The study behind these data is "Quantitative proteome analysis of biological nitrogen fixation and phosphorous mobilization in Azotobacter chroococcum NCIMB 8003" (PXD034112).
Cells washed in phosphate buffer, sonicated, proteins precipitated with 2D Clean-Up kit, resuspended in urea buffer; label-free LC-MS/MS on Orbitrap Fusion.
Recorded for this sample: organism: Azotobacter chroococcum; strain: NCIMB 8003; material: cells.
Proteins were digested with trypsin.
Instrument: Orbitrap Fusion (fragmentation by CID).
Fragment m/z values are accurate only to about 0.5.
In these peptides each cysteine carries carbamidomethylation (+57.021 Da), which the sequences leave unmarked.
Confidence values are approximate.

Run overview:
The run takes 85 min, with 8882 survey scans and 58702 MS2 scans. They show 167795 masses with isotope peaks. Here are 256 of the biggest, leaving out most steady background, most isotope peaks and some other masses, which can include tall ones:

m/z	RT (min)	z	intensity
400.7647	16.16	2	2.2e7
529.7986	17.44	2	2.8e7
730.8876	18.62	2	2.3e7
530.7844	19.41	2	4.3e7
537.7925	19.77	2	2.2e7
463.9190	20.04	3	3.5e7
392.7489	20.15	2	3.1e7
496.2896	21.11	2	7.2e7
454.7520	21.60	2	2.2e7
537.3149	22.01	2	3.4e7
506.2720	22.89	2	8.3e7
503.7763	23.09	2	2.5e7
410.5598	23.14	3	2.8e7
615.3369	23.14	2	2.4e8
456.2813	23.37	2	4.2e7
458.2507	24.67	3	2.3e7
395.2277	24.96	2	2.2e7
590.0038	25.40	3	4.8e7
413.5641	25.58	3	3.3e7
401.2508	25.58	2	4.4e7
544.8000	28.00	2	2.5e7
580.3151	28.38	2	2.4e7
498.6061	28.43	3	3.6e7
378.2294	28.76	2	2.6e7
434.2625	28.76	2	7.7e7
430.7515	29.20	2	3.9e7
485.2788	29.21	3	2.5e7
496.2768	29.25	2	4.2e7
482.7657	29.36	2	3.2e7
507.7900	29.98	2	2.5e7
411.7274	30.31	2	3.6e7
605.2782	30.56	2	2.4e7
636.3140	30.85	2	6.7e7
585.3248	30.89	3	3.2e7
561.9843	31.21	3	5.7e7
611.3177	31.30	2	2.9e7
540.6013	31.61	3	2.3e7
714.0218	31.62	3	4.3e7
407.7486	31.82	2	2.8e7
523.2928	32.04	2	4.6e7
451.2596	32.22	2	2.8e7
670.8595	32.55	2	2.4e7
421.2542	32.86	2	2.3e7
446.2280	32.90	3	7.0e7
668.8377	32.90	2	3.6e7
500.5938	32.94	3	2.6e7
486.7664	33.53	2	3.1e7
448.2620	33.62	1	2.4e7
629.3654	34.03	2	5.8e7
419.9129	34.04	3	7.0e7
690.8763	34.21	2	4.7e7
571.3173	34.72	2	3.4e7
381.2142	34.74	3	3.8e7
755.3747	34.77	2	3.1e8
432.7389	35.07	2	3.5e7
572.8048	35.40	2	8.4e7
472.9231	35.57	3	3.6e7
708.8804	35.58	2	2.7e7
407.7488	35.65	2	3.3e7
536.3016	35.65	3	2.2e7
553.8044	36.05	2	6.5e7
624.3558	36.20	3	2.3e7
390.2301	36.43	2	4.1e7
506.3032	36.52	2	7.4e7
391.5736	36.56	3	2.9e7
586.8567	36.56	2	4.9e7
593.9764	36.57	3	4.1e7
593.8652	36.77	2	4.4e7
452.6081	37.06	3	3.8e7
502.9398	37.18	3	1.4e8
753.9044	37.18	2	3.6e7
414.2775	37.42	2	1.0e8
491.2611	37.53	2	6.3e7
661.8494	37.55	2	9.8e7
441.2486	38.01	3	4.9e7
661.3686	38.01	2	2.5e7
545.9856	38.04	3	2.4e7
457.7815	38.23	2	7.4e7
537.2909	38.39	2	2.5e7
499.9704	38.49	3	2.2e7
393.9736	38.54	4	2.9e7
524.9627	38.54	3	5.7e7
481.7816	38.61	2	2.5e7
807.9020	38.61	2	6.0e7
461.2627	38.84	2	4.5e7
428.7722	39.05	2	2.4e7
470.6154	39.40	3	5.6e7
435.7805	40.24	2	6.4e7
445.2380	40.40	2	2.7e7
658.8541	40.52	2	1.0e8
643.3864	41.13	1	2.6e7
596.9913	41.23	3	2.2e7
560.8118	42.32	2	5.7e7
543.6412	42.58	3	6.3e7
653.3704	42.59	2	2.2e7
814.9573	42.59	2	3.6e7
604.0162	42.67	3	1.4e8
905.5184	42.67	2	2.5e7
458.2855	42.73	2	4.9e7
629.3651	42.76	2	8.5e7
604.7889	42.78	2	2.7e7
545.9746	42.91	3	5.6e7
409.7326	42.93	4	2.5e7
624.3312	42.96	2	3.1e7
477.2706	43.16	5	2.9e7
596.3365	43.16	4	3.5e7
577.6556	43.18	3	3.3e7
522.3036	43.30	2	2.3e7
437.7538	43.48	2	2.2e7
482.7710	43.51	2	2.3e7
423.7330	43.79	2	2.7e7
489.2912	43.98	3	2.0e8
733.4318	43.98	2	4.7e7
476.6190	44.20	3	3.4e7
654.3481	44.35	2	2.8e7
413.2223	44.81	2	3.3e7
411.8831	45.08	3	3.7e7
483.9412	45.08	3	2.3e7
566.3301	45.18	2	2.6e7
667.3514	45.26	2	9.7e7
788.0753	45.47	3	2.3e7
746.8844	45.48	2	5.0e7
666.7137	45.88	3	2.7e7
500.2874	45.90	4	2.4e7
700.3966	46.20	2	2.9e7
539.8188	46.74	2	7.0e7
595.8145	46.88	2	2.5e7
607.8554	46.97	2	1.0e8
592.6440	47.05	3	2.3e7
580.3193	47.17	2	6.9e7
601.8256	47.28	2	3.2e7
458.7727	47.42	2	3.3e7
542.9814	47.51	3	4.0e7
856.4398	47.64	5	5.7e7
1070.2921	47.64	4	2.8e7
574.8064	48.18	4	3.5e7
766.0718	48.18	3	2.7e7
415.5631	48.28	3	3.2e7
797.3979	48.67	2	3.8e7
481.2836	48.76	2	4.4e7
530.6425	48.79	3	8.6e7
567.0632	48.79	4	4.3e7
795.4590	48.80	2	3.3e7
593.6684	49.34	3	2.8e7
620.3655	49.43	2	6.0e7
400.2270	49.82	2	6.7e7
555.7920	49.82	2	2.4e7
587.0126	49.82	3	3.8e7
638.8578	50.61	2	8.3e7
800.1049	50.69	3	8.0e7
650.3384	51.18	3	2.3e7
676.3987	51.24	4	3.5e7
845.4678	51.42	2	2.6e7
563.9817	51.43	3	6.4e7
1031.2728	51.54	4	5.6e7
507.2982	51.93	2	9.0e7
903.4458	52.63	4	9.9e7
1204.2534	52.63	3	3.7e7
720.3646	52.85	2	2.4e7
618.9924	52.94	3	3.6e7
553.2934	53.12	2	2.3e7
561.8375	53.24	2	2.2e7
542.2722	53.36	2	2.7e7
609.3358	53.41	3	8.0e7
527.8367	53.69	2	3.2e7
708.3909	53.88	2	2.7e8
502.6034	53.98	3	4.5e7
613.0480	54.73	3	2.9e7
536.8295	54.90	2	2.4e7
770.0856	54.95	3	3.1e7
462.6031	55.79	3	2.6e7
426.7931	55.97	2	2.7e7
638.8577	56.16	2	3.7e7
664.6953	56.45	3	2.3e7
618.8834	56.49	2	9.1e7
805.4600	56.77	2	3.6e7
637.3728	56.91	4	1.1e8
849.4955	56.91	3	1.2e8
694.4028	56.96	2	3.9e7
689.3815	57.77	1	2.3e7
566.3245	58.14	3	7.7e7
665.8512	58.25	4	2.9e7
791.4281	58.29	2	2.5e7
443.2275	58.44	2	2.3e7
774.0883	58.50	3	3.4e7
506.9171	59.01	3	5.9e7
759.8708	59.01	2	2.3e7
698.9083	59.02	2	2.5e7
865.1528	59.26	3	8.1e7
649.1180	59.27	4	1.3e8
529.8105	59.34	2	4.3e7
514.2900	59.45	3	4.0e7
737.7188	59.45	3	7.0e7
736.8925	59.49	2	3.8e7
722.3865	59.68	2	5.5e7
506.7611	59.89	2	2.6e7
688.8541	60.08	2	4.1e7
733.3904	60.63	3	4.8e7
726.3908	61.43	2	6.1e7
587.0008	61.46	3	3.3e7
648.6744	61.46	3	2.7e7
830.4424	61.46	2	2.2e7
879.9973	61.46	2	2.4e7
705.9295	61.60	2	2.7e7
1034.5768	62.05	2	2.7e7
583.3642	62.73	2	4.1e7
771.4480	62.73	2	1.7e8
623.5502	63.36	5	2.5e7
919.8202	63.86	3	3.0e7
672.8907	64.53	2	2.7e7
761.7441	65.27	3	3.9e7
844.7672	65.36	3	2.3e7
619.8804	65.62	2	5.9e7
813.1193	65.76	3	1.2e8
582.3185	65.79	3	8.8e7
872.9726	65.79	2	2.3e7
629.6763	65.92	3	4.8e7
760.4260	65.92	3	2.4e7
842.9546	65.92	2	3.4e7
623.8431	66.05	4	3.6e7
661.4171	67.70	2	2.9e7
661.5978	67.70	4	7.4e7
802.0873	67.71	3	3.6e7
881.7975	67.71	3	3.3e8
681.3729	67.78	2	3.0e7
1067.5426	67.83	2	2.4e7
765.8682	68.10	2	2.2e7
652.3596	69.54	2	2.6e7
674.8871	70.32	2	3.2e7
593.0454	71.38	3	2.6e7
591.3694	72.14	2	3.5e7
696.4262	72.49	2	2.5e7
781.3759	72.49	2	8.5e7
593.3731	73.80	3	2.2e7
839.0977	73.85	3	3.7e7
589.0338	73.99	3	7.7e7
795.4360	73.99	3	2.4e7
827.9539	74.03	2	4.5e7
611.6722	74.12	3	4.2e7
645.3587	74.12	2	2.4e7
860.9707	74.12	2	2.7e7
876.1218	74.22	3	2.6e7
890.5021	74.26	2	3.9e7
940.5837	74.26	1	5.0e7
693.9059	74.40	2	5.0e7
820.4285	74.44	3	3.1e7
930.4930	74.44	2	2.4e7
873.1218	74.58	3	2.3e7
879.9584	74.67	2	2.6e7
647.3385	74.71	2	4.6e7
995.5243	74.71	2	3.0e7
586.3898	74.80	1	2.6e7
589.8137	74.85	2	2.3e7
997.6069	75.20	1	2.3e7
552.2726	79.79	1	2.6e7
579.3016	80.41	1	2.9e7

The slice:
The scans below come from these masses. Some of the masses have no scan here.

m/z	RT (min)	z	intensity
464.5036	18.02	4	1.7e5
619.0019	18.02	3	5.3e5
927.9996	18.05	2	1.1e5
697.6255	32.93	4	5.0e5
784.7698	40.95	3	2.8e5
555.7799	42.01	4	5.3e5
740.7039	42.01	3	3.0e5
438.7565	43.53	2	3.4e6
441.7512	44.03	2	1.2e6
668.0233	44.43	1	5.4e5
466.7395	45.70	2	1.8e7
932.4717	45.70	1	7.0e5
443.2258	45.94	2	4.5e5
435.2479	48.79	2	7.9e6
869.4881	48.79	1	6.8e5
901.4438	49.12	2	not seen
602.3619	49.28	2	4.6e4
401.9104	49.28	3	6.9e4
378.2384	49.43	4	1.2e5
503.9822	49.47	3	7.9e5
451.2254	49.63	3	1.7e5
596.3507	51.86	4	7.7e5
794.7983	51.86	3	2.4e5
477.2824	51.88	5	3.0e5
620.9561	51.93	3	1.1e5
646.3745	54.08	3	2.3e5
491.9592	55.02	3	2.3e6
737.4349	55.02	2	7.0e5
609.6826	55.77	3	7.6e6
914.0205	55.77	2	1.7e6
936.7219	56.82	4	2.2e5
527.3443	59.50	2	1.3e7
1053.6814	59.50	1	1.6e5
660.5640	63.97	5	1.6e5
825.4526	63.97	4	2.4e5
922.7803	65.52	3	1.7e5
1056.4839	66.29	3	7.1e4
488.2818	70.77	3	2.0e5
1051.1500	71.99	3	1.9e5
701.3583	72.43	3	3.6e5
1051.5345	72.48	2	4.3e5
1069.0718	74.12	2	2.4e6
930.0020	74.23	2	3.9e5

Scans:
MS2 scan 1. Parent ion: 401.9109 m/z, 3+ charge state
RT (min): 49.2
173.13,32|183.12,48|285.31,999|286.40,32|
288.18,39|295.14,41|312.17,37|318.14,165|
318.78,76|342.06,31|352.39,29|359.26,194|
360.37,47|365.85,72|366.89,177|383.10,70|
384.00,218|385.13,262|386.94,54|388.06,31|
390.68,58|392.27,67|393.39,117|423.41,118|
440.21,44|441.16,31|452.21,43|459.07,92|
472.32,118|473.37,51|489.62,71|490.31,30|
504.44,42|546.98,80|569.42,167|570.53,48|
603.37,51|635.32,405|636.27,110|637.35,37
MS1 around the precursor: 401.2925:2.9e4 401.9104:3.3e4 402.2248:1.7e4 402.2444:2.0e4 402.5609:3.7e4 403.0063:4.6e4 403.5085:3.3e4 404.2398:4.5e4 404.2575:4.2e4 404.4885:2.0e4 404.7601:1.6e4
Explained peaks: 285.31 = y5²⁺, 288.18 = y2, 318.14 = b5²⁺, 359.26 = y3, 360.37 = y3+i, 366.89 = b6²⁺, 423.41 = b7²⁺, 459.07 = b8²⁺, 472.32 = y4, 473.37 = y4+i, 569.42 = y5, 570.53 = y5+i, 635.32 = b5, 636.27 = b5+i
Ranked matches:
  YRPFAPIALR (prob. 0.90)

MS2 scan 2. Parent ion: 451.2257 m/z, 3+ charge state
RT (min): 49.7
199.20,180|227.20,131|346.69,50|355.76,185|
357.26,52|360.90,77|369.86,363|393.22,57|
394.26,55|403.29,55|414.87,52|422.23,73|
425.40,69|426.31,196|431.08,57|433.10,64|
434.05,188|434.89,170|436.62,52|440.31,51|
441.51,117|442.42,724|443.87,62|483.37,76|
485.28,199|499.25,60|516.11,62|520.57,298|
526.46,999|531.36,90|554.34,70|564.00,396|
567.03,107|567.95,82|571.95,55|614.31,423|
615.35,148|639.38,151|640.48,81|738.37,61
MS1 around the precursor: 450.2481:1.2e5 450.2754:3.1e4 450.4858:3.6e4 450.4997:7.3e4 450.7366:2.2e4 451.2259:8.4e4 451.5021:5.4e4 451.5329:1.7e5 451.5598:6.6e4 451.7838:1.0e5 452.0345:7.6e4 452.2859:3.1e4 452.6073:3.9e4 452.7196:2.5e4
Explained peaks: no ion series assigned
Ranked matches: no reliable match

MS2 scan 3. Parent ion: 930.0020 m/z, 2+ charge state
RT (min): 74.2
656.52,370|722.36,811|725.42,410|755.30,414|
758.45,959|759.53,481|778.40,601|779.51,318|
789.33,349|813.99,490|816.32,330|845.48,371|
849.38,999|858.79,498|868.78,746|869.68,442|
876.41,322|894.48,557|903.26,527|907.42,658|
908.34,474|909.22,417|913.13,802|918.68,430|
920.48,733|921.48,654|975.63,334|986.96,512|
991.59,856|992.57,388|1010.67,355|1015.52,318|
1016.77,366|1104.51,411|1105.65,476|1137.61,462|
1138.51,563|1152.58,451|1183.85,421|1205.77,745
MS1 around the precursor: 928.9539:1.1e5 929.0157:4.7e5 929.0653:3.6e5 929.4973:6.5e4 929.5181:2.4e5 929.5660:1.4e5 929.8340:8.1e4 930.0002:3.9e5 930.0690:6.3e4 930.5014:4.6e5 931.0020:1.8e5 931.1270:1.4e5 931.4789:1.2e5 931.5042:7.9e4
Explained peaks: 755.30 = b7, 778.40 = y7, 779.51 = y7+i, 849.38 = y8, 920.48 = y9, 991.59 = y10, 992.57 = y10+i, 1010.67 = b10, 1104.51 = y11, 1152.58 = b12
Ranked matches:
  SLTDPQLLAAAAQAADFR (prob. 0.90)

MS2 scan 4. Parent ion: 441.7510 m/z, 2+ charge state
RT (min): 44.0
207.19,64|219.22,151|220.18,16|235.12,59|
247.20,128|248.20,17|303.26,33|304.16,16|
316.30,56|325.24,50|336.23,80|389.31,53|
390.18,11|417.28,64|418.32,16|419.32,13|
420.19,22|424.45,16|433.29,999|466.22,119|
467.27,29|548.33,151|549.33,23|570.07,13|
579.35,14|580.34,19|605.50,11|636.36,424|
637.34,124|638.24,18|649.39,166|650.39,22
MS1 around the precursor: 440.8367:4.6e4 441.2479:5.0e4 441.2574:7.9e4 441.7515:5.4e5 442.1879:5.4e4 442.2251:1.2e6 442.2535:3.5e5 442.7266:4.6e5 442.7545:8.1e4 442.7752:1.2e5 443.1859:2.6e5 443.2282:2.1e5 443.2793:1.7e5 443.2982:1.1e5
Explained peaks: 219.22 = a2, 247.20 = b2, 303.26 = y3, 389.31 = a4, 417.28 = b4, 418.32 = b4+i, 466.22 = y4, 467.27 = y4+i, 580.34 = b5, 636.36 = y6
Ranked matches:
  FVGIYGAR (prob. 0.99)

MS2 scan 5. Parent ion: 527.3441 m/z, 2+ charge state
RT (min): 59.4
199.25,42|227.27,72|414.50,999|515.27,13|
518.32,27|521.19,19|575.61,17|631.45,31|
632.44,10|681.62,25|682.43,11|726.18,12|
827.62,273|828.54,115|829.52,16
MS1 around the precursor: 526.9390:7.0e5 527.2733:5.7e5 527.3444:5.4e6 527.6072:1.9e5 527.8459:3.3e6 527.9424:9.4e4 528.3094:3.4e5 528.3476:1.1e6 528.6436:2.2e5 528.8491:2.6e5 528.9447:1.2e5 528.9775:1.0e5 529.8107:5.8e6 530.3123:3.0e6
Explained peaks: 199.25 = a2, 227.27 = b2, 414.50 = y7²⁺, 631.45 = y5, 632.44 = y5+i, 827.62 = y7, 828.54 = y7+i
Ranked matches:
  ILPVITIER (prob. 0.90)

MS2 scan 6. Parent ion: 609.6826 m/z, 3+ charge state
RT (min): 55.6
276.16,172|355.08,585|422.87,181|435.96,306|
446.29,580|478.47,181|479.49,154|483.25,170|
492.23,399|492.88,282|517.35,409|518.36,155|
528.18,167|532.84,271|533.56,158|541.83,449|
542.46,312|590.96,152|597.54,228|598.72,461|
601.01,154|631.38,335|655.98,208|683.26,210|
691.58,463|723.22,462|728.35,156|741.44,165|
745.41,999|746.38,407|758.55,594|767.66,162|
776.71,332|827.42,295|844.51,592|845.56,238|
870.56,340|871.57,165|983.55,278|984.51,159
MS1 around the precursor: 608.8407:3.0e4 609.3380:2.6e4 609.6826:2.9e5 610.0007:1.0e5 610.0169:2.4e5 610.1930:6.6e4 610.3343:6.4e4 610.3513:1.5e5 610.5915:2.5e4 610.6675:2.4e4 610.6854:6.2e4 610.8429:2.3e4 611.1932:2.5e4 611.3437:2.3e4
Explained peaks: 276.16 = y2, 422.87 = y8²⁺, 435.96 = b8²⁺, 446.29 = y4, 483.25 = b9-H2O²⁺, 492.23 = b9²⁺, 517.35 = y5, 518.36 = y5+i, 532.84 = b10-H2O²⁺, 541.83 = b10²⁺, 598.72 = b11²⁺, 631.38 = y6, 655.98 = b12²⁺, 691.58 = b13²⁺, 728.35 = y7-NH3, 745.41 = y7, 746.38 = y7+i, 767.66 = b15-H2O²⁺, 776.71 = b15²⁺, 827.42 = y8-NH3 or b16²⁺, 844.51 = y8, 845.56 = y8+i, 870.56 = b8, 871.57 = b8+i, 983.55 = b9, 984.51 = b9+i
Ranked matches:
  ERVGTIDVLVNNAGITR (prob. 0.99)

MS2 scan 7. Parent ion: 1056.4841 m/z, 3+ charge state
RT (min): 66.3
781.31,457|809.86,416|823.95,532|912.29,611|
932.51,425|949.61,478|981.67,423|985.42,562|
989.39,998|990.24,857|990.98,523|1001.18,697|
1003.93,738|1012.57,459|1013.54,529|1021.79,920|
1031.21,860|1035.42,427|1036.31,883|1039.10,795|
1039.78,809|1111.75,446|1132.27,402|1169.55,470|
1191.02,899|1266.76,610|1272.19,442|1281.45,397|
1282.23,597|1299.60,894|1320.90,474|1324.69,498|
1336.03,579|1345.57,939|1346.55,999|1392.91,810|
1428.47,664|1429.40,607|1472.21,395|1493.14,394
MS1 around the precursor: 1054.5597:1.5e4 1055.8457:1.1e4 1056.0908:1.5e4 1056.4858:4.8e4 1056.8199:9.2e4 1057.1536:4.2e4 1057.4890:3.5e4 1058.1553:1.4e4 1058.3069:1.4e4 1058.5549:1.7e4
Explained peaks: 912.29 = b17²⁺, 989.39 = y16²⁺, 1132.27 = y19²⁺, 1299.60 = y22²⁺, 1345.57 = y11, 1392.91 = y24²⁺, 1428.47 = y25²⁺
Ranked matches:
  SPQADAGYDVADYRVVDPM(ox)FGSTEEFER (prob. 0.90)

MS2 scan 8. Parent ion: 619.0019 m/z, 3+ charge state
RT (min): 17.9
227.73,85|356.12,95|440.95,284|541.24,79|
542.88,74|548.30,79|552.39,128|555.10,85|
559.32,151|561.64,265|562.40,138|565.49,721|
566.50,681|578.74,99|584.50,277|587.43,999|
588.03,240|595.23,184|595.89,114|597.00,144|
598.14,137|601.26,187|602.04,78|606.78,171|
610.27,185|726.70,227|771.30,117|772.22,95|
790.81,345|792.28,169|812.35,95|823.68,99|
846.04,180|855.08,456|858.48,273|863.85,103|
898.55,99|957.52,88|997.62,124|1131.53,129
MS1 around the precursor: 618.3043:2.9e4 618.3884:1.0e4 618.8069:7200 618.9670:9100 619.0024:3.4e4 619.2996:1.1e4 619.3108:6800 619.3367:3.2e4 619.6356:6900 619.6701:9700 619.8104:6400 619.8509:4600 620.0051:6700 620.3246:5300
Explained peaks: 356.12 = b3, 440.95 = b9-H2O²⁺, 541.24 = y4, 542.88 = b11²⁺, 552.39 = b5, 584.50 = b12-H2O²⁺, 726.70 = b14²⁺, 771.30 = y6, 790.81 = b15²⁺, 846.04 = b16-H2O²⁺, 855.08 = b16²⁺, 858.48 = y7, 898.55 = b9, 957.52 = y8, 997.62 = b10, 1131.53 = y10
Ranked matches:
  RAQPVATSSVSTEHEKK (prob. 0.99)

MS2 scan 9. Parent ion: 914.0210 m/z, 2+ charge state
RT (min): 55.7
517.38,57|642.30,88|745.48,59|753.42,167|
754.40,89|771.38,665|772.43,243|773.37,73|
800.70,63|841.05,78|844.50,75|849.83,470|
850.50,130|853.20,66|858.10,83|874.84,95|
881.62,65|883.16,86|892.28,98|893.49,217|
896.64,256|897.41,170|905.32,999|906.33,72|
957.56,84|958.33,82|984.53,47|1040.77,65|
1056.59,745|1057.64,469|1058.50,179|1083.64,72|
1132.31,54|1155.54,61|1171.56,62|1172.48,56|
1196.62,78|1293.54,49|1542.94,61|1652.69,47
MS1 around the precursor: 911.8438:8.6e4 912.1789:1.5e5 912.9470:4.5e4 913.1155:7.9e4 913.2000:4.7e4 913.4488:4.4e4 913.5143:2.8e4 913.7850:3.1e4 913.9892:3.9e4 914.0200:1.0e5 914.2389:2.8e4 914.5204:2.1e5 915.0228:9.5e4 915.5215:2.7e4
Same neutral mass as scan 6, at another charge and at about the same time. Shared peaks include that scan's y5, y7 and y8.
Explained peaks: 517.38 = y5, 745.48 = y7, 753.42 = b7-H2O, 771.38 = b7, 772.43 = b7+i, 844.50 = y8, 849.83 = y16²⁺, 905.32 = precursor-H2O²⁺, 957.56 = y9, 1056.59 = y10, 1057.64 = y10+i, 1171.56 = y11, 1172.48 = y11+i, 1196.62 = b11, 1293.54 = b12-NH3
Ranked matches:
  ERVGTIDVLVNNAGITR (prob. 0.99)

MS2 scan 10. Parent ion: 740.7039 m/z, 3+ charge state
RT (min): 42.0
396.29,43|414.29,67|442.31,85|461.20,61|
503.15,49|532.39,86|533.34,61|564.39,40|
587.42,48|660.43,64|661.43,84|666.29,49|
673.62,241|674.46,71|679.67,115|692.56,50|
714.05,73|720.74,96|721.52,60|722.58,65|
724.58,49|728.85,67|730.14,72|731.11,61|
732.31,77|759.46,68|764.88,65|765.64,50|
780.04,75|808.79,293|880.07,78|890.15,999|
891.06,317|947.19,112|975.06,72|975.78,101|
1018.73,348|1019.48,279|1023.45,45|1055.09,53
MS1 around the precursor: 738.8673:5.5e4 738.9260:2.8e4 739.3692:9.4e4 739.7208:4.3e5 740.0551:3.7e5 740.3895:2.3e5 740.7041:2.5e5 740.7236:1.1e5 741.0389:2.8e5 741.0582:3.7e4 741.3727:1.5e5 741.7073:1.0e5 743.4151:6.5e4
Explained peaks: 442.31 = b5, 587.42 = b6-H2O, 679.67 = y18³⁺, 764.88 = y13²⁺, 808.79 = y14²⁺, 890.15 = y15²⁺, 975.06 = y17²⁺, 1018.73 = y18²⁺, 1023.45 = b19²⁺
Ranked matches:
  LASGIYSSQASEATYEHLHR (prob. 0.90)

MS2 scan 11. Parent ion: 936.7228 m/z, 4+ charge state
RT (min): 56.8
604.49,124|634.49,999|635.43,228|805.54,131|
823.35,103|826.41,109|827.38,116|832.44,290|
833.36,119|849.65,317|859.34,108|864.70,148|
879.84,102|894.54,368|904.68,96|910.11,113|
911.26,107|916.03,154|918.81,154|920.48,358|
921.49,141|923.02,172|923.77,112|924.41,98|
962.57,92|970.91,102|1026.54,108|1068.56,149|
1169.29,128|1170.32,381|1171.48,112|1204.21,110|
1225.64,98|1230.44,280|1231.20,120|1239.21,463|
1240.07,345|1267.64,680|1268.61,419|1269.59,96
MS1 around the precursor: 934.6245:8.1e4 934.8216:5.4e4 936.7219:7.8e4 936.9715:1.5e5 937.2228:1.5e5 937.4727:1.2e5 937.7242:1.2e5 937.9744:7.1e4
Explained peaks: 634.49 = y5 or y11²⁺, 827.38 = b14²⁺, 832.44 = y7, 833.36 = y7+i, 894.54 = b7, 962.57 = b16²⁺, 1026.54 = b17²⁺, 1170.32 = y10, 1171.48 = y10+i, 1225.64 = b10, 1239.21 = b21²⁺, 1267.64 = y11, 1268.61 = y11+i
Ranked matches:
  HTNSCFFTMVALDENRKPTQVPPLQPTTEQEK (prob. 0.90)

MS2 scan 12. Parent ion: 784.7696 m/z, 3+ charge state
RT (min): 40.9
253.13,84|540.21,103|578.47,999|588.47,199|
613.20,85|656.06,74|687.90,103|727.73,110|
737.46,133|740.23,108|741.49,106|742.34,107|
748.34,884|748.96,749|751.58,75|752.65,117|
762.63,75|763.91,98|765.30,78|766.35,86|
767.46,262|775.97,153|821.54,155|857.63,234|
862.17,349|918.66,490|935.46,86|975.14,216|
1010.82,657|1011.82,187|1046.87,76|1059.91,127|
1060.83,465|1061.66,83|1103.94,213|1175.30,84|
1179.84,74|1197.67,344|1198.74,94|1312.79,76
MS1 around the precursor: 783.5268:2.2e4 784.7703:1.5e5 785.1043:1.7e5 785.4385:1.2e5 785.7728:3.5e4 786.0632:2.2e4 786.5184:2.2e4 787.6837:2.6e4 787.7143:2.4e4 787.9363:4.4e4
Explained peaks: 253.13 = b2-NH3, 578.47 = b11²⁺, 748.34 = b14²⁺, 763.91 = y14²⁺, 857.63 = y8, 862.17 = b16²⁺, 918.66 = b17²⁺, 975.14 = b18²⁺, 1010.82 = b19²⁺, 1059.91 = b20²⁺, 1103.94 = b21²⁺, 1179.84 = y11-H2O, 1197.67 = y11, 1198.74 = y11+i, 1312.79 = y12
Ranked matches:
  IREAAQASGRDPQDVQLLAVSK (prob. 0.99)

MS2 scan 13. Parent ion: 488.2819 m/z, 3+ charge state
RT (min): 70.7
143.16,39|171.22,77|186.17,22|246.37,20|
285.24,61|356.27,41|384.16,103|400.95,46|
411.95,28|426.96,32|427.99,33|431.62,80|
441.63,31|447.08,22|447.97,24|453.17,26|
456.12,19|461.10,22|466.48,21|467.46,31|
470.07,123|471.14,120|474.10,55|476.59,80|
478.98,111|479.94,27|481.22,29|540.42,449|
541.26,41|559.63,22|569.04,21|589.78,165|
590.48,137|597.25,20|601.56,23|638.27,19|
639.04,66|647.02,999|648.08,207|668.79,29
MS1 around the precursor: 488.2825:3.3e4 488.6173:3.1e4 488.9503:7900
Explained peaks: 171.22 = b2, 285.24 = b3, 384.16 = b4, 540.42 = y10²⁺, 589.78 = y11²⁺, 597.25 = y5, 647.02 = y12²⁺
Ranked matches:
  GLNVAQVLADLGHR (prob. 0.90)

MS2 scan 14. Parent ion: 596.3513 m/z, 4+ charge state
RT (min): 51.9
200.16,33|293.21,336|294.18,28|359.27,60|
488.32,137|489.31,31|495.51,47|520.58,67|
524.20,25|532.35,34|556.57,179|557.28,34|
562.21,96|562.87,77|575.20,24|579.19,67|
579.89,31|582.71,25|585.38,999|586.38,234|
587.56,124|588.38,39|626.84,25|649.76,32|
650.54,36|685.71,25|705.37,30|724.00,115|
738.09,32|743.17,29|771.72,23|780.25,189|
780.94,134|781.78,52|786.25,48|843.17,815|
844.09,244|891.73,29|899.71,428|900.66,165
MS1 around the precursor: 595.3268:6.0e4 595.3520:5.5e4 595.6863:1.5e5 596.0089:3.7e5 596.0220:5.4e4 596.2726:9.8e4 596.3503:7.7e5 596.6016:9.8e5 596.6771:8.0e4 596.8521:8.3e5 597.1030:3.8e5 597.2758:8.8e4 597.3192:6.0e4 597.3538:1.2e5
Explained peaks: 293.21 = y5²⁺, 359.27 = y3, 488.32 = y4, 489.31 = y4+i, 556.57 = b14-H2O³⁺, 585.38 = y5, 586.38 = y5+i, 786.25 = b13²⁺, 843.17 = b14²⁺, 899.71 = b15²⁺ or y8
Ranked matches:
  YKDKLVLRPQEISNLPEIAR (prob. 0.90)

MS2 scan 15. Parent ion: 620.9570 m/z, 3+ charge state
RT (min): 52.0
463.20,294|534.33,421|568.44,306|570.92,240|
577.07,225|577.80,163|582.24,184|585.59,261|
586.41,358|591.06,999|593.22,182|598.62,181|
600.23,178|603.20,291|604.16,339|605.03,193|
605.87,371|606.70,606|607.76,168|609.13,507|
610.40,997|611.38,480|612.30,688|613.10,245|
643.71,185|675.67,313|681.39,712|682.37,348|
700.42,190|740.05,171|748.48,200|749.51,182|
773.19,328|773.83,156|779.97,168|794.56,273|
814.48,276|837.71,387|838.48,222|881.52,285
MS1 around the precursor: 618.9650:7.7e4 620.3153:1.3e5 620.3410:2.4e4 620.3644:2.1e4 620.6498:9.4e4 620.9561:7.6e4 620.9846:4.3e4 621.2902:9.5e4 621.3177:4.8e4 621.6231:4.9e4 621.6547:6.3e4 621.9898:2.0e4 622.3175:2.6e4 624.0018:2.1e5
Explained peaks: 463.20 = y3, 534.33 = b12²⁺, 591.06 = b13²⁺, 610.40 = y4, 611.38 = y4+i, 681.39 = y5, 779.97 = b16²⁺, 794.56 = y6, 881.52 = b10
Ranked matches:
  GGDHSDLGAADALAFCQR (prob. 0.90)

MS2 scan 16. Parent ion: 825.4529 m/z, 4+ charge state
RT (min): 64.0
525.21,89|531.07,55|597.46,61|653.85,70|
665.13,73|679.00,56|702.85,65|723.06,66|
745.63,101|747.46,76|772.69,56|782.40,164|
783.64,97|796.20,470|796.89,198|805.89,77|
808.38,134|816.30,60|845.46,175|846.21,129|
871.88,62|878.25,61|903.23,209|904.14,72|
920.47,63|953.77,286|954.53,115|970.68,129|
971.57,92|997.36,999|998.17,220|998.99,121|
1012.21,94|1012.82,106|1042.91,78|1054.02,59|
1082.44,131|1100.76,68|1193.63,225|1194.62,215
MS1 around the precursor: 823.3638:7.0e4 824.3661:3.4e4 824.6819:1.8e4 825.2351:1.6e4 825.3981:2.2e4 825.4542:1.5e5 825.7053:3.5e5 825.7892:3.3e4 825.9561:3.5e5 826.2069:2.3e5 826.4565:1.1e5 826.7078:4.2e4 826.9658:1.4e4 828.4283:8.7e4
Explained peaks: 597.46 = b11²⁺, 653.85 = b12²⁺, 679.00 = y12²⁺, 702.85 = y19³⁺, 745.63 = y21³⁺, 747.46 = y13²⁺, 782.40 = b6, 796.20 = y14²⁺, 845.46 = y15²⁺, 903.23 = y16²⁺, 920.47 = y26³⁺, 953.77 = y17²⁺, 997.36 = y18²⁺, 1082.44 = y20²⁺, 1193.63 = b11, 1194.62 = b11+i
Ranked matches:
  TYFEKLPADAGISTDVPHAPVRDQFVLLAK (prob. 0.90)

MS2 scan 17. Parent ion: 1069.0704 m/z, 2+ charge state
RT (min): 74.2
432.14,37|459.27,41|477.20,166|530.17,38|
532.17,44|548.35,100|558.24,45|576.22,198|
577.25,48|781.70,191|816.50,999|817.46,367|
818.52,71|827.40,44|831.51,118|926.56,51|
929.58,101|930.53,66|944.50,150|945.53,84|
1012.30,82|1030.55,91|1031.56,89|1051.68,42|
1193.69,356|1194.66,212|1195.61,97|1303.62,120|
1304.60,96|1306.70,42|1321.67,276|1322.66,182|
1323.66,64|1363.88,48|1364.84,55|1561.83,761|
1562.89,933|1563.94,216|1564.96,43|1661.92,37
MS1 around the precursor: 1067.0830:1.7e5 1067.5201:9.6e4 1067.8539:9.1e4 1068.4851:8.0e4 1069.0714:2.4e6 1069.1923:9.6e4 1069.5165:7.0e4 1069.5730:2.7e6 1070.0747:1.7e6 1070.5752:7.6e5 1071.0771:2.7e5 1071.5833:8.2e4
Explained peaks: 477.20 = b4 or y5, 548.35 = a5, 558.24 = b5-H2O, 576.22 = b5, 577.25 = b5+i, 781.70 = y15²⁺, 816.50 = y8, 817.46 = y8+i, 926.56 = b9-H2O, 929.58 = y9, 930.53 = y9+i, 944.50 = b9, 945.53 = b9+i, 1030.55 = y10, 1193.69 = y11, 1194.66 = y11+i, 1303.62 = b12-H2O, 1304.60 = b12-H2O+i, 1306.70 = y12, 1321.67 = b12, 1322.66 = b12+i, 1363.88 = y13, 1561.83 = y15
Ranked matches:
  FVDDVPTGIYTIPEISSVGK (prob. 0.90)

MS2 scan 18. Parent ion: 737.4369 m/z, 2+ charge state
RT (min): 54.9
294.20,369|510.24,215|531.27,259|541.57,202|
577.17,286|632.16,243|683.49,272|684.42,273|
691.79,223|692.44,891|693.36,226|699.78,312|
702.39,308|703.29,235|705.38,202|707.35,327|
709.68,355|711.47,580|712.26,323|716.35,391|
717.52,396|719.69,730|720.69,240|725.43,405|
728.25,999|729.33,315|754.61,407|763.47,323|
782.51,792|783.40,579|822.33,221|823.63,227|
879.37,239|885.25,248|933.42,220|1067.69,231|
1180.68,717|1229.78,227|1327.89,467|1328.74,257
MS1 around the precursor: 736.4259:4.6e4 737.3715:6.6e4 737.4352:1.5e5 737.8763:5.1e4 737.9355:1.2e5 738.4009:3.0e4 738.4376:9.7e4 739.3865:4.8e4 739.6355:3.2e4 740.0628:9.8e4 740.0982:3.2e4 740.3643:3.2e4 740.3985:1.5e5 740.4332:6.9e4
Explained peaks: 294.20 = y2, 683.49 = a7, 692.44 = y6, 693.36 = y6+i, 702.39 = y13²⁺, 711.47 = b7, 728.25 = precursor-H2O²⁺, 763.47 = y7, 782.51 = b8, 1067.69 = b11, 1180.68 = b12, 1229.78 = y12-NH3, 1327.89 = b13, 1328.74 = b13+i
Ranked matches:
  ARAELGLAPSTLFK (prob. 0.99)

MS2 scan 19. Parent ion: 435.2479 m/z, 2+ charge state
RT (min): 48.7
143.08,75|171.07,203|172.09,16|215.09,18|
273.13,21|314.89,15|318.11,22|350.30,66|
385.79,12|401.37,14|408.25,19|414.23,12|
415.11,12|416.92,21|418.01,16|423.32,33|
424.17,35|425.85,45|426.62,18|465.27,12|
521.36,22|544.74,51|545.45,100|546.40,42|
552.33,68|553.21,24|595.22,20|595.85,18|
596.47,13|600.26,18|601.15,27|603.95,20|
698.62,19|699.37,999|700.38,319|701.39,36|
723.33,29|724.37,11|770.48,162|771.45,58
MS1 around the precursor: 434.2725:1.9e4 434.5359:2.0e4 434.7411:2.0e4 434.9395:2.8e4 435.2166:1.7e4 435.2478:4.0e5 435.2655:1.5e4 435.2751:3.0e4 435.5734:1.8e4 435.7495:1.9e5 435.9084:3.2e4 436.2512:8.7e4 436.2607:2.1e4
Explained peaks: 143.08 = a2, 171.07 = b2, 318.11 = b3, 350.30 = y5²⁺, 423.32 = y3, 552.33 = y4, 553.21 = y4+i, 699.37 = y5, 700.38 = y5+i, 723.33 = b6, 724.37 = b6+i, 770.48 = y6, 771.45 = y6+i
Ranked matches:
  VAFEYLK (prob. 0.99)

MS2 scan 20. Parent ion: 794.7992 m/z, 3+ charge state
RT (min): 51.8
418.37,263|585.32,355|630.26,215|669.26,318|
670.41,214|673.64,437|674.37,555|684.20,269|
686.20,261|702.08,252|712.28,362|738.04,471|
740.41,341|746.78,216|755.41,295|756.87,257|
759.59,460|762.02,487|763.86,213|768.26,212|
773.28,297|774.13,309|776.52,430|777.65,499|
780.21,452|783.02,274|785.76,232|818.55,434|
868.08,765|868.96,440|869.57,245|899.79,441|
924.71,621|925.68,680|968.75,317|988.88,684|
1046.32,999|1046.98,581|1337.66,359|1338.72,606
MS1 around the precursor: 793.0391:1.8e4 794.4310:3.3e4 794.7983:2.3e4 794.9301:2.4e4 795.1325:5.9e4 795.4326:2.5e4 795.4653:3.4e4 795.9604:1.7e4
Explained peaks: 585.32 = y5, 630.26 = b5-H2O, 684.20 = y12²⁺, 686.20 = b11²⁺, 762.02 = y13²⁺, 785.76 = b13²⁺, 818.55 = y14²⁺, 868.08 = y15²⁺, 899.79 = b15²⁺, 924.71 = y16²⁺, 988.88 = y17²⁺, 1046.32 = y18²⁺
Ranked matches:
  YKDKLVLRPQEISNLPEIAR (prob. 0.99)

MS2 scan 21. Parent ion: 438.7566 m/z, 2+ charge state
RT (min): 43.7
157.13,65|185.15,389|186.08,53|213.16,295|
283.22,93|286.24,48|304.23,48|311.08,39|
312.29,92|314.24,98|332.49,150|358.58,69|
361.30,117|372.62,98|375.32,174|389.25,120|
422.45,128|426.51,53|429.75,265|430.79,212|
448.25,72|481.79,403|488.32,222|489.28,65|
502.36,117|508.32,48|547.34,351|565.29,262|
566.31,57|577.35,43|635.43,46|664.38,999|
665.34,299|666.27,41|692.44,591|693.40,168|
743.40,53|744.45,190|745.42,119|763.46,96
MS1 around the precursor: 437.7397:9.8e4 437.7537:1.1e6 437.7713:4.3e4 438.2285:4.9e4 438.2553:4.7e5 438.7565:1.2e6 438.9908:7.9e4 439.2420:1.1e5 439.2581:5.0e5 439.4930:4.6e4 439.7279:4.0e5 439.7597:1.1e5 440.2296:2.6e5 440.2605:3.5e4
Explained peaks: 185.15 = b2, 286.24 = y2-H2O, 304.23 = y2, 361.30 = a4, 375.32 = y3, 389.25 = b4, 429.75 = precursor-H2O²⁺, 488.32 = y4, 489.28 = y4+i, 502.36 = b5, 635.43 = y5, 692.44 = y6, 693.40 = y6+i, 763.46 = y7
Ranked matches:
  LAGFIAER (prob. 0.99)

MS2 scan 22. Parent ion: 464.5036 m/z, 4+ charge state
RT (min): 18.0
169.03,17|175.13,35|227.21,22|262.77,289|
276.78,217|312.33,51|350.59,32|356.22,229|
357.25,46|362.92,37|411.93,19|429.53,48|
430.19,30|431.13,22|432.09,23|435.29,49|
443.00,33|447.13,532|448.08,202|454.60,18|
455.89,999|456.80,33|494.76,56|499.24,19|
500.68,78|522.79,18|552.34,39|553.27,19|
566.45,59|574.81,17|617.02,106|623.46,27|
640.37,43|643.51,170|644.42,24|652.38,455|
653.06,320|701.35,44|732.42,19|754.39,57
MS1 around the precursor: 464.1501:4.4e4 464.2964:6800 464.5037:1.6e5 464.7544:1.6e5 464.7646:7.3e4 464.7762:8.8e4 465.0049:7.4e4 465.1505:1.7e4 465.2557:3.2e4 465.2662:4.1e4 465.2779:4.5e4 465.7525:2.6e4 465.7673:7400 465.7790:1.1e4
Explained peaks: 227.21 = b4²⁺, 276.78 = b5²⁺, 312.33 = b6²⁺, 356.22 = b3, 357.25 = b3+i, 362.92 = b7²⁺, 552.34 = b5, 553.27 = b5+i, 566.45 = y10²⁺, 617.02 = y11²⁺, 623.46 = b6, 643.51 = y12-H2O²⁺, 652.38 = y12²⁺, 754.39 = y6-NH3
Ranked matches:
  RAQPVATSSVSTEHEKK (prob. 0.90)

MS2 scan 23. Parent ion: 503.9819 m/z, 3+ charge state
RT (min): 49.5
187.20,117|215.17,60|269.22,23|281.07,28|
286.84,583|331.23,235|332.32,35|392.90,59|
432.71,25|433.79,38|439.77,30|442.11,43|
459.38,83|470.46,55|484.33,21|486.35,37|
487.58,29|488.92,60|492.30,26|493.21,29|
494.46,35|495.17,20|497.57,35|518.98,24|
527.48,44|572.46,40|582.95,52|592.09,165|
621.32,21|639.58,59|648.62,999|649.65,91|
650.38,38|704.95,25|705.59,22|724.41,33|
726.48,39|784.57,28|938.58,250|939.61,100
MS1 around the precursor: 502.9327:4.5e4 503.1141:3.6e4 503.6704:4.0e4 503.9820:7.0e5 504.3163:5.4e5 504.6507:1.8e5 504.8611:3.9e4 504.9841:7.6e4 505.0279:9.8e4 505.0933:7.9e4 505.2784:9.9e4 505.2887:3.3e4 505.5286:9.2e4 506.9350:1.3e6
Explained peaks: 187.20 = a2, 215.17 = b2, 286.84 = y5²⁺, 331.23 = y3, 392.90 = y7²⁺, 459.38 = y4, 527.48 = y9²⁺, 572.46 = y5, 592.09 = y10²⁺, 648.62 = y11²⁺, 704.95 = y12²⁺, 726.48 = b6, 784.57 = y7, 938.58 = b8, 939.61 = b8+i
Ranked matches:
  TLLERIPDLKGVR (prob. 0.99)

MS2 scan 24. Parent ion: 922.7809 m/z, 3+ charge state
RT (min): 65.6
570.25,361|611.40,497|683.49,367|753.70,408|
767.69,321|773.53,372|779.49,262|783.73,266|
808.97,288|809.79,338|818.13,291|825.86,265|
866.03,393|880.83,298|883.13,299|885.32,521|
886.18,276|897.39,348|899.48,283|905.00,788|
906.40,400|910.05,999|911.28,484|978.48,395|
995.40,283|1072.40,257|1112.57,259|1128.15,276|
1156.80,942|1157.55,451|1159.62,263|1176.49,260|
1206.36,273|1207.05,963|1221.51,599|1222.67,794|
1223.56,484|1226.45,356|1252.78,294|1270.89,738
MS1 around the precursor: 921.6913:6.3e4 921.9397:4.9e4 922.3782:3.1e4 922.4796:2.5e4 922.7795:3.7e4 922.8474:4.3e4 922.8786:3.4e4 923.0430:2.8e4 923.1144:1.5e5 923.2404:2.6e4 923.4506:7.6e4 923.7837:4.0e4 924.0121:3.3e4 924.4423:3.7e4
Explained peaks: 611.40 = y10²⁺, 773.53 = b15²⁺, 885.32 = y24³⁺ or b9-H2O, 897.39 = y15²⁺, 1128.15 = y19²⁺, 1156.80 = y20²⁺, 1206.36 = y21²⁺, 1221.51 = y10
Ranked matches:
  INGAVGNYNAHLSAYPDVDWEAYAR (prob. 0.90)

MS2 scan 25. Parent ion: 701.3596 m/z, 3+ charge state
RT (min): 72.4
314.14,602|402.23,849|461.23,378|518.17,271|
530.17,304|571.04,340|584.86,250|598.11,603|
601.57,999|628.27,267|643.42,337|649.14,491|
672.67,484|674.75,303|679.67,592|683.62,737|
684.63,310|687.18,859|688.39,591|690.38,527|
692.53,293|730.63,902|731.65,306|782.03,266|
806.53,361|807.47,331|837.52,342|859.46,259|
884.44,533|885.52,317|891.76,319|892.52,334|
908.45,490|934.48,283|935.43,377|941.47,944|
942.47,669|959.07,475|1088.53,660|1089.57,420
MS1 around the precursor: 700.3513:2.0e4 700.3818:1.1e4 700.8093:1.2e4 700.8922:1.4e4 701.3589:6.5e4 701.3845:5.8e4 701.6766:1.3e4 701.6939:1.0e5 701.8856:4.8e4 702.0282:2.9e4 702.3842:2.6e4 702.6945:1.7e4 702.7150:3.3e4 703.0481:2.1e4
Explained peaks: 402.23 = y4, 530.17 = y5, 584.86 = b10²⁺, 598.11 = y10²⁺, 643.42 = y6, 649.14 = b11²⁺, 683.62 = y12²⁺, 730.63 = b12²⁺, 806.53 = y7, 908.45 = b8, 934.48 = y8
Ranked matches:
  LPQDPWGNPYQYLQPGTK (prob. 0.90)

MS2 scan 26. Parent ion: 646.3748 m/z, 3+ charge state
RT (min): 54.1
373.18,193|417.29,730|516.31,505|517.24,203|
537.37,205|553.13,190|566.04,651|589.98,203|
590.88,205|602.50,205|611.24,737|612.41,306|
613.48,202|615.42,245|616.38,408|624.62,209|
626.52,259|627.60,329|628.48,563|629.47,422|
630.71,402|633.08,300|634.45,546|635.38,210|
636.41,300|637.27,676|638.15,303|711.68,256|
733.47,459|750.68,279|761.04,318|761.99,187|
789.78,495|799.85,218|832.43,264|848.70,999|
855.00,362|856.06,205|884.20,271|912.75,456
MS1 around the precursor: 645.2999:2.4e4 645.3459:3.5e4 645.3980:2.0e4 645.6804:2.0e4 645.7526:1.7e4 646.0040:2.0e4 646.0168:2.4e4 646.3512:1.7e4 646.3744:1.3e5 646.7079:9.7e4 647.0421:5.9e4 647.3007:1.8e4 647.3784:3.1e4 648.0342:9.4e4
Explained peaks: 417.29 = y4, 516.31 = y5, 517.24 = y5+i, 537.37 = b6, 566.04 = y17³⁺, 589.98 = y18³⁺, 615.42 = y6, 636.41 = y13²⁺, 711.68 = b15²⁺, 750.68 = y15²⁺, 761.04 = b16²⁺, 789.78 = b17²⁺, 799.85 = y16²⁺, 848.70 = y17²⁺, 884.20 = y18²⁺, 912.75 = y19²⁺
Ranked matches:
  IGAPVVEGAKVTAEVVGQGR (prob. 0.99)

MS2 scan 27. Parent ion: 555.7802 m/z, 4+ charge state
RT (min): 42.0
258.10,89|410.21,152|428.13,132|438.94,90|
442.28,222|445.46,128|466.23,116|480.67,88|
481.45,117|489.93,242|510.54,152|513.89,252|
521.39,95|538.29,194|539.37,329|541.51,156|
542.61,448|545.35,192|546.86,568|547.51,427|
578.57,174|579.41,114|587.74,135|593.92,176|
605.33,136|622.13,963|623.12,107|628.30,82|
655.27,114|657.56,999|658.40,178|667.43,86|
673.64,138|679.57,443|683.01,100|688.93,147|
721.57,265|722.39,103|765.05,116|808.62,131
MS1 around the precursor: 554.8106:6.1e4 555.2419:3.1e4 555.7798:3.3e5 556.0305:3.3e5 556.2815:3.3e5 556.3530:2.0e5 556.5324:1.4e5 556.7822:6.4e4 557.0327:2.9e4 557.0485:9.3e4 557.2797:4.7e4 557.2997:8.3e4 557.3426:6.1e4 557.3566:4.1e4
Same neutral mass as scan 10, in a different charge state and at about the same time. Recurring here: that scan's b5, y13²⁺, y14²⁺ and y18³⁺.
Explained peaks: 442.28 = b5, 489.93 = b10²⁺, 510.54 = y13³⁺, 513.89 = y8²⁺, 539.37 = y14³⁺, 605.33 = b6, 622.13 = y10²⁺, 657.56 = y11²⁺, 679.57 = y18³⁺, 721.57 = y12²⁺, 765.05 = y13²⁺, 808.62 = y14²⁺
Ranked matches:
  LASGIYSSQASEATYEHLHR (prob. 0.99)

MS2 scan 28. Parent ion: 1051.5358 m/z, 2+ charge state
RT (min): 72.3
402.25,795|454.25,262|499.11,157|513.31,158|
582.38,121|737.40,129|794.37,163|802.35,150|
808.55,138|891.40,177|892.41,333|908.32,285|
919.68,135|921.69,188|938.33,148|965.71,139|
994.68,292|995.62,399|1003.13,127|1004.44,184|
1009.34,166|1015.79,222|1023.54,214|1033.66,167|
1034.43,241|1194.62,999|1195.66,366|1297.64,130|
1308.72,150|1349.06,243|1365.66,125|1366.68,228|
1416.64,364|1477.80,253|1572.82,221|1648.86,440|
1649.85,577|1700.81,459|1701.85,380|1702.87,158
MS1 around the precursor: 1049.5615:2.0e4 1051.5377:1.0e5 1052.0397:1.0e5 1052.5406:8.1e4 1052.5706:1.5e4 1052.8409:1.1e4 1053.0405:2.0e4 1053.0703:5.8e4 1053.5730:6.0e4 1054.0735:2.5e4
Explained peaks: 402.25 = y4, 454.25 = b4, 513.31 = y5-NH3, 737.40 = b6, 794.37 = b7, 891.40 = b8-NH3, 908.32 = b8, 1194.62 = y10, 1195.66 = y10+i, 1308.72 = y11, 1365.66 = y12, 1572.82 = b13, 1648.86 = y14, 1700.81 = b14, 1701.85 = b14+i
Ranked matches:
  LPQDPWGNPYQYLQPGTK (prob. 0.90)

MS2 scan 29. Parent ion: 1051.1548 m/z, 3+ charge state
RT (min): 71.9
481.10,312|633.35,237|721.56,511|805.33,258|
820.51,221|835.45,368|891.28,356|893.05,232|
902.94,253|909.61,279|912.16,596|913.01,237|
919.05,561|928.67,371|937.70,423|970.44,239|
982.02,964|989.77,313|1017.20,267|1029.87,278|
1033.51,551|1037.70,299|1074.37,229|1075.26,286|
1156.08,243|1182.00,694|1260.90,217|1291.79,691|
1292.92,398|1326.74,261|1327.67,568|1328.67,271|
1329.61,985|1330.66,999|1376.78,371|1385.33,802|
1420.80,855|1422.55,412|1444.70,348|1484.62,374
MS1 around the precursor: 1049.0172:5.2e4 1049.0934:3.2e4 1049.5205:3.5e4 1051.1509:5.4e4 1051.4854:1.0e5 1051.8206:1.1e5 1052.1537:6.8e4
Relative to scan 7, this peptide measures about 15.99 Da lighter. The peaks in common include scan 7's b17²⁺. Shifted by that mass, divided by the ion's charge: that scan's y11 to 1329.61, y22²⁺ to 1291.79.
Explained peaks: 805.33 = b15²⁺, 902.94 = b17-H2O²⁺, 912.16 = b17²⁺, 1017.20 = b19-H2O²⁺, 1074.37 = y18²⁺, 1182.00 = y20²⁺, 1291.79 = y22²⁺, 1329.61 = y11, 1330.66 = y11+i, 1444.70 = y12, 1484.62 = y26²⁺
Ranked matches:
  SPQADAGYDVADYRVVDPMFGSTEEFER (prob. 0.90)

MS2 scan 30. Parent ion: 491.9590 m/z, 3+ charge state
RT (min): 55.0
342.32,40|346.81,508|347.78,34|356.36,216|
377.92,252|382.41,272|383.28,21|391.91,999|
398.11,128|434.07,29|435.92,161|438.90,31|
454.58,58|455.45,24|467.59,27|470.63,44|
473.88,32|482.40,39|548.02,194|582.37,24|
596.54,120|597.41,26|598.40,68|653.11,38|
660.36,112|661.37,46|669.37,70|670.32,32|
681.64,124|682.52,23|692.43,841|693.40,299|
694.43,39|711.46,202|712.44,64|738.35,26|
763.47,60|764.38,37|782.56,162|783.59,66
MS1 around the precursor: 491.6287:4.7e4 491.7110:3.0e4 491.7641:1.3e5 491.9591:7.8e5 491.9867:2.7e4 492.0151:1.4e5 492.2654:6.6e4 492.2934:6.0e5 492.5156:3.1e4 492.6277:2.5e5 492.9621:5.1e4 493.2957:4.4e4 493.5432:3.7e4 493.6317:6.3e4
The same neutral mass as scan 18, at another charge and at about the same time. Recurring here: that scan's b7, b8, y6 and y7.
Explained peaks: 346.81 = y6²⁺, 356.36 = b7²⁺, 382.41 = y7²⁺, 391.91 = b8²⁺, 438.90 = y8²⁺, 598.40 = b6, 692.43 = y6, 693.40 = y6+i, 711.46 = b7, 712.44 = b7+i, 763.47 = y7, 764.38 = y7+i, 782.56 = b8, 783.59 = b8+i
Ranked matches:
  ARAELGLAPSTLFK (prob. 0.90)

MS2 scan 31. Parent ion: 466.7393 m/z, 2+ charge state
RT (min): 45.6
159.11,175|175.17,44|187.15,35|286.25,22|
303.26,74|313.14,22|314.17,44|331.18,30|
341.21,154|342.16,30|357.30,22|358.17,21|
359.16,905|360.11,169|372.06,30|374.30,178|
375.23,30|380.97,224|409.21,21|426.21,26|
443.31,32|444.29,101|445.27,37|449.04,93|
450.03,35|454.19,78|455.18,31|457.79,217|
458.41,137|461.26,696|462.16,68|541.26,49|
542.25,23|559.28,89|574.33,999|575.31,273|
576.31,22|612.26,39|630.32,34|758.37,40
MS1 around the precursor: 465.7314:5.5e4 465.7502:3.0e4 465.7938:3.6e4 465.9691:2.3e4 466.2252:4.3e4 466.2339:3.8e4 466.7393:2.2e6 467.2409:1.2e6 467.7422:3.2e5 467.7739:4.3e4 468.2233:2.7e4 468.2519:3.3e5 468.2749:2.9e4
Explained peaks: 159.11 = W immonium, 175.17 = y1, 286.25 = y2-NH3, 303.26 = y2, 331.18 = a3, 341.21 = b3-H2O, 357.30 = y3-NH3, 359.16 = b3, 360.11 = b3+i, 374.30 = y3, 375.23 = y3+i, 380.97 = y6²⁺, 409.21 = y7²⁺, 443.31 = y4-H2O, 444.29 = y4-NH3 or a4, 454.19 = b4-H2O, 455.18 = b4-H2O+i, 457.79 = precursor-H2O²⁺, 461.26 = y4, 462.16 = y4+i, 541.26 = b5-H2O, 542.25 = b5-H2O+i, 559.28 = b5, 574.33 = y5, 575.31 = y5+i, 612.26 = b6-H2O, 630.32 = b6, 758.37 = b7
Ranked matches:
  DGWLSAQR (prob. 0.99)

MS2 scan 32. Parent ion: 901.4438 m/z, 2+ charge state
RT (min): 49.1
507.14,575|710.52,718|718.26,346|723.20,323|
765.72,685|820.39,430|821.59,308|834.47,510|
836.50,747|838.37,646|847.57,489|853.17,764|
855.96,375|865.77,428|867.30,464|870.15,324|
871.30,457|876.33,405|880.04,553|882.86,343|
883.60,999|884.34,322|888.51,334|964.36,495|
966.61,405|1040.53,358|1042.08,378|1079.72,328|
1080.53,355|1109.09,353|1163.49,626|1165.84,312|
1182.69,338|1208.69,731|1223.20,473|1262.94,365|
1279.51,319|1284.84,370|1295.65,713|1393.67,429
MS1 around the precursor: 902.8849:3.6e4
Explained peaks: 507.14 = y4, 723.20 = b7, 836.50 = b8, 838.37 = y7, 964.36 = b9, 966.61 = y8, 1079.72 = y9, 1182.69 = b11, 1208.69 = y10, 1279.51 = y11, 1295.65 = b12, 1393.67 = y12
Ranked matches:
  AAEHNAELQAFIAECK (prob. 0.99)

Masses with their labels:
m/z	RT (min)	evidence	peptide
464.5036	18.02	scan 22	RAQPVATSSVSTEHEKK
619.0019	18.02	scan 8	RAQPVATSSVSTEHEKK
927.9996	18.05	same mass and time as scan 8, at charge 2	RAQPVATSSVSTEHEKK
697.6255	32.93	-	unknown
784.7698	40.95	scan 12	IREAAQASGRDPQDVQLLAVSK
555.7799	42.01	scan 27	LASGIYSSQASEATYEHLHR
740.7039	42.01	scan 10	LASGIYSSQASEATYEHLHR
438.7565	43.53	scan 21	LAGFIAER
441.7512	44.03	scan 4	FVGIYGAR
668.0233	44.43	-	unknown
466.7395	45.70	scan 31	DGWLSAQR
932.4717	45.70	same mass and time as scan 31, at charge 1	DGWLSAQR
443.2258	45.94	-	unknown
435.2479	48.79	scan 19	VAFEYLK
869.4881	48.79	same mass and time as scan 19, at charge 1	VAFEYLK
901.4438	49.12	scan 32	AAEHNAELQAFIAECK
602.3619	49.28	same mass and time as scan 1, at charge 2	YRPFAPIALR
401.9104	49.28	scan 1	YRPFAPIALR
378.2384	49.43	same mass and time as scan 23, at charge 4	TLLERIPDLKGVR
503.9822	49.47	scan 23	TLLERIPDLKGVR
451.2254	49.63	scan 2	unknown
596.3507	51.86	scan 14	YKDKLVLRPQEISNLPEIAR
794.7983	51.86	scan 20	YKDKLVLRPQEISNLPEIAR
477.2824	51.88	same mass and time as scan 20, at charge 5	YKDKLVLRPQEISNLPEIAR
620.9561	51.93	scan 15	GGDHSDLGAADALAFCQR
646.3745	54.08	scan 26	IGAPVVEGAKVTAEVVGQGR
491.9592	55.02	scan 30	ARAELGLAPSTLFK
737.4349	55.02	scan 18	ARAELGLAPSTLFK
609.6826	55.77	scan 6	ERVGTIDVLVNNAGITR
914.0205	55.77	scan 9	ERVGTIDVLVNNAGITR
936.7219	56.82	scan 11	HTNSCFFTMVALDENRKPTQVPPLQPTTEQEK
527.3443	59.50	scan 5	ILPVITIER
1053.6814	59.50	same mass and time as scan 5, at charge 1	ILPVITIER
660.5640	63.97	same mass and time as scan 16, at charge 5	TYFEKLPADAGISTDVPHAPVRDQFVLLAK
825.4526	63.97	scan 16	TYFEKLPADAGISTDVPHAPVRDQFVLLAK
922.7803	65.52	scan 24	INGAVGNYNAHLSAYPDVDWEAYAR
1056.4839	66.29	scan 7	SPQADAGYDVADYRVVDPM(ox)FGSTEEFER
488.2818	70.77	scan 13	GLNVAQVLADLGHR
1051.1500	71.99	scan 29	SPQADAGYDVADYRVVDPMFGSTEEFER
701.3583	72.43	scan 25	LPQDPWGNPYQYLQPGTK
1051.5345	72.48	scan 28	LPQDPWGNPYQYLQPGTK
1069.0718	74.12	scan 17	FVDDVPTGIYTIPEISSVGK
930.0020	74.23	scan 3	SLTDPQLLAAAAQAADFR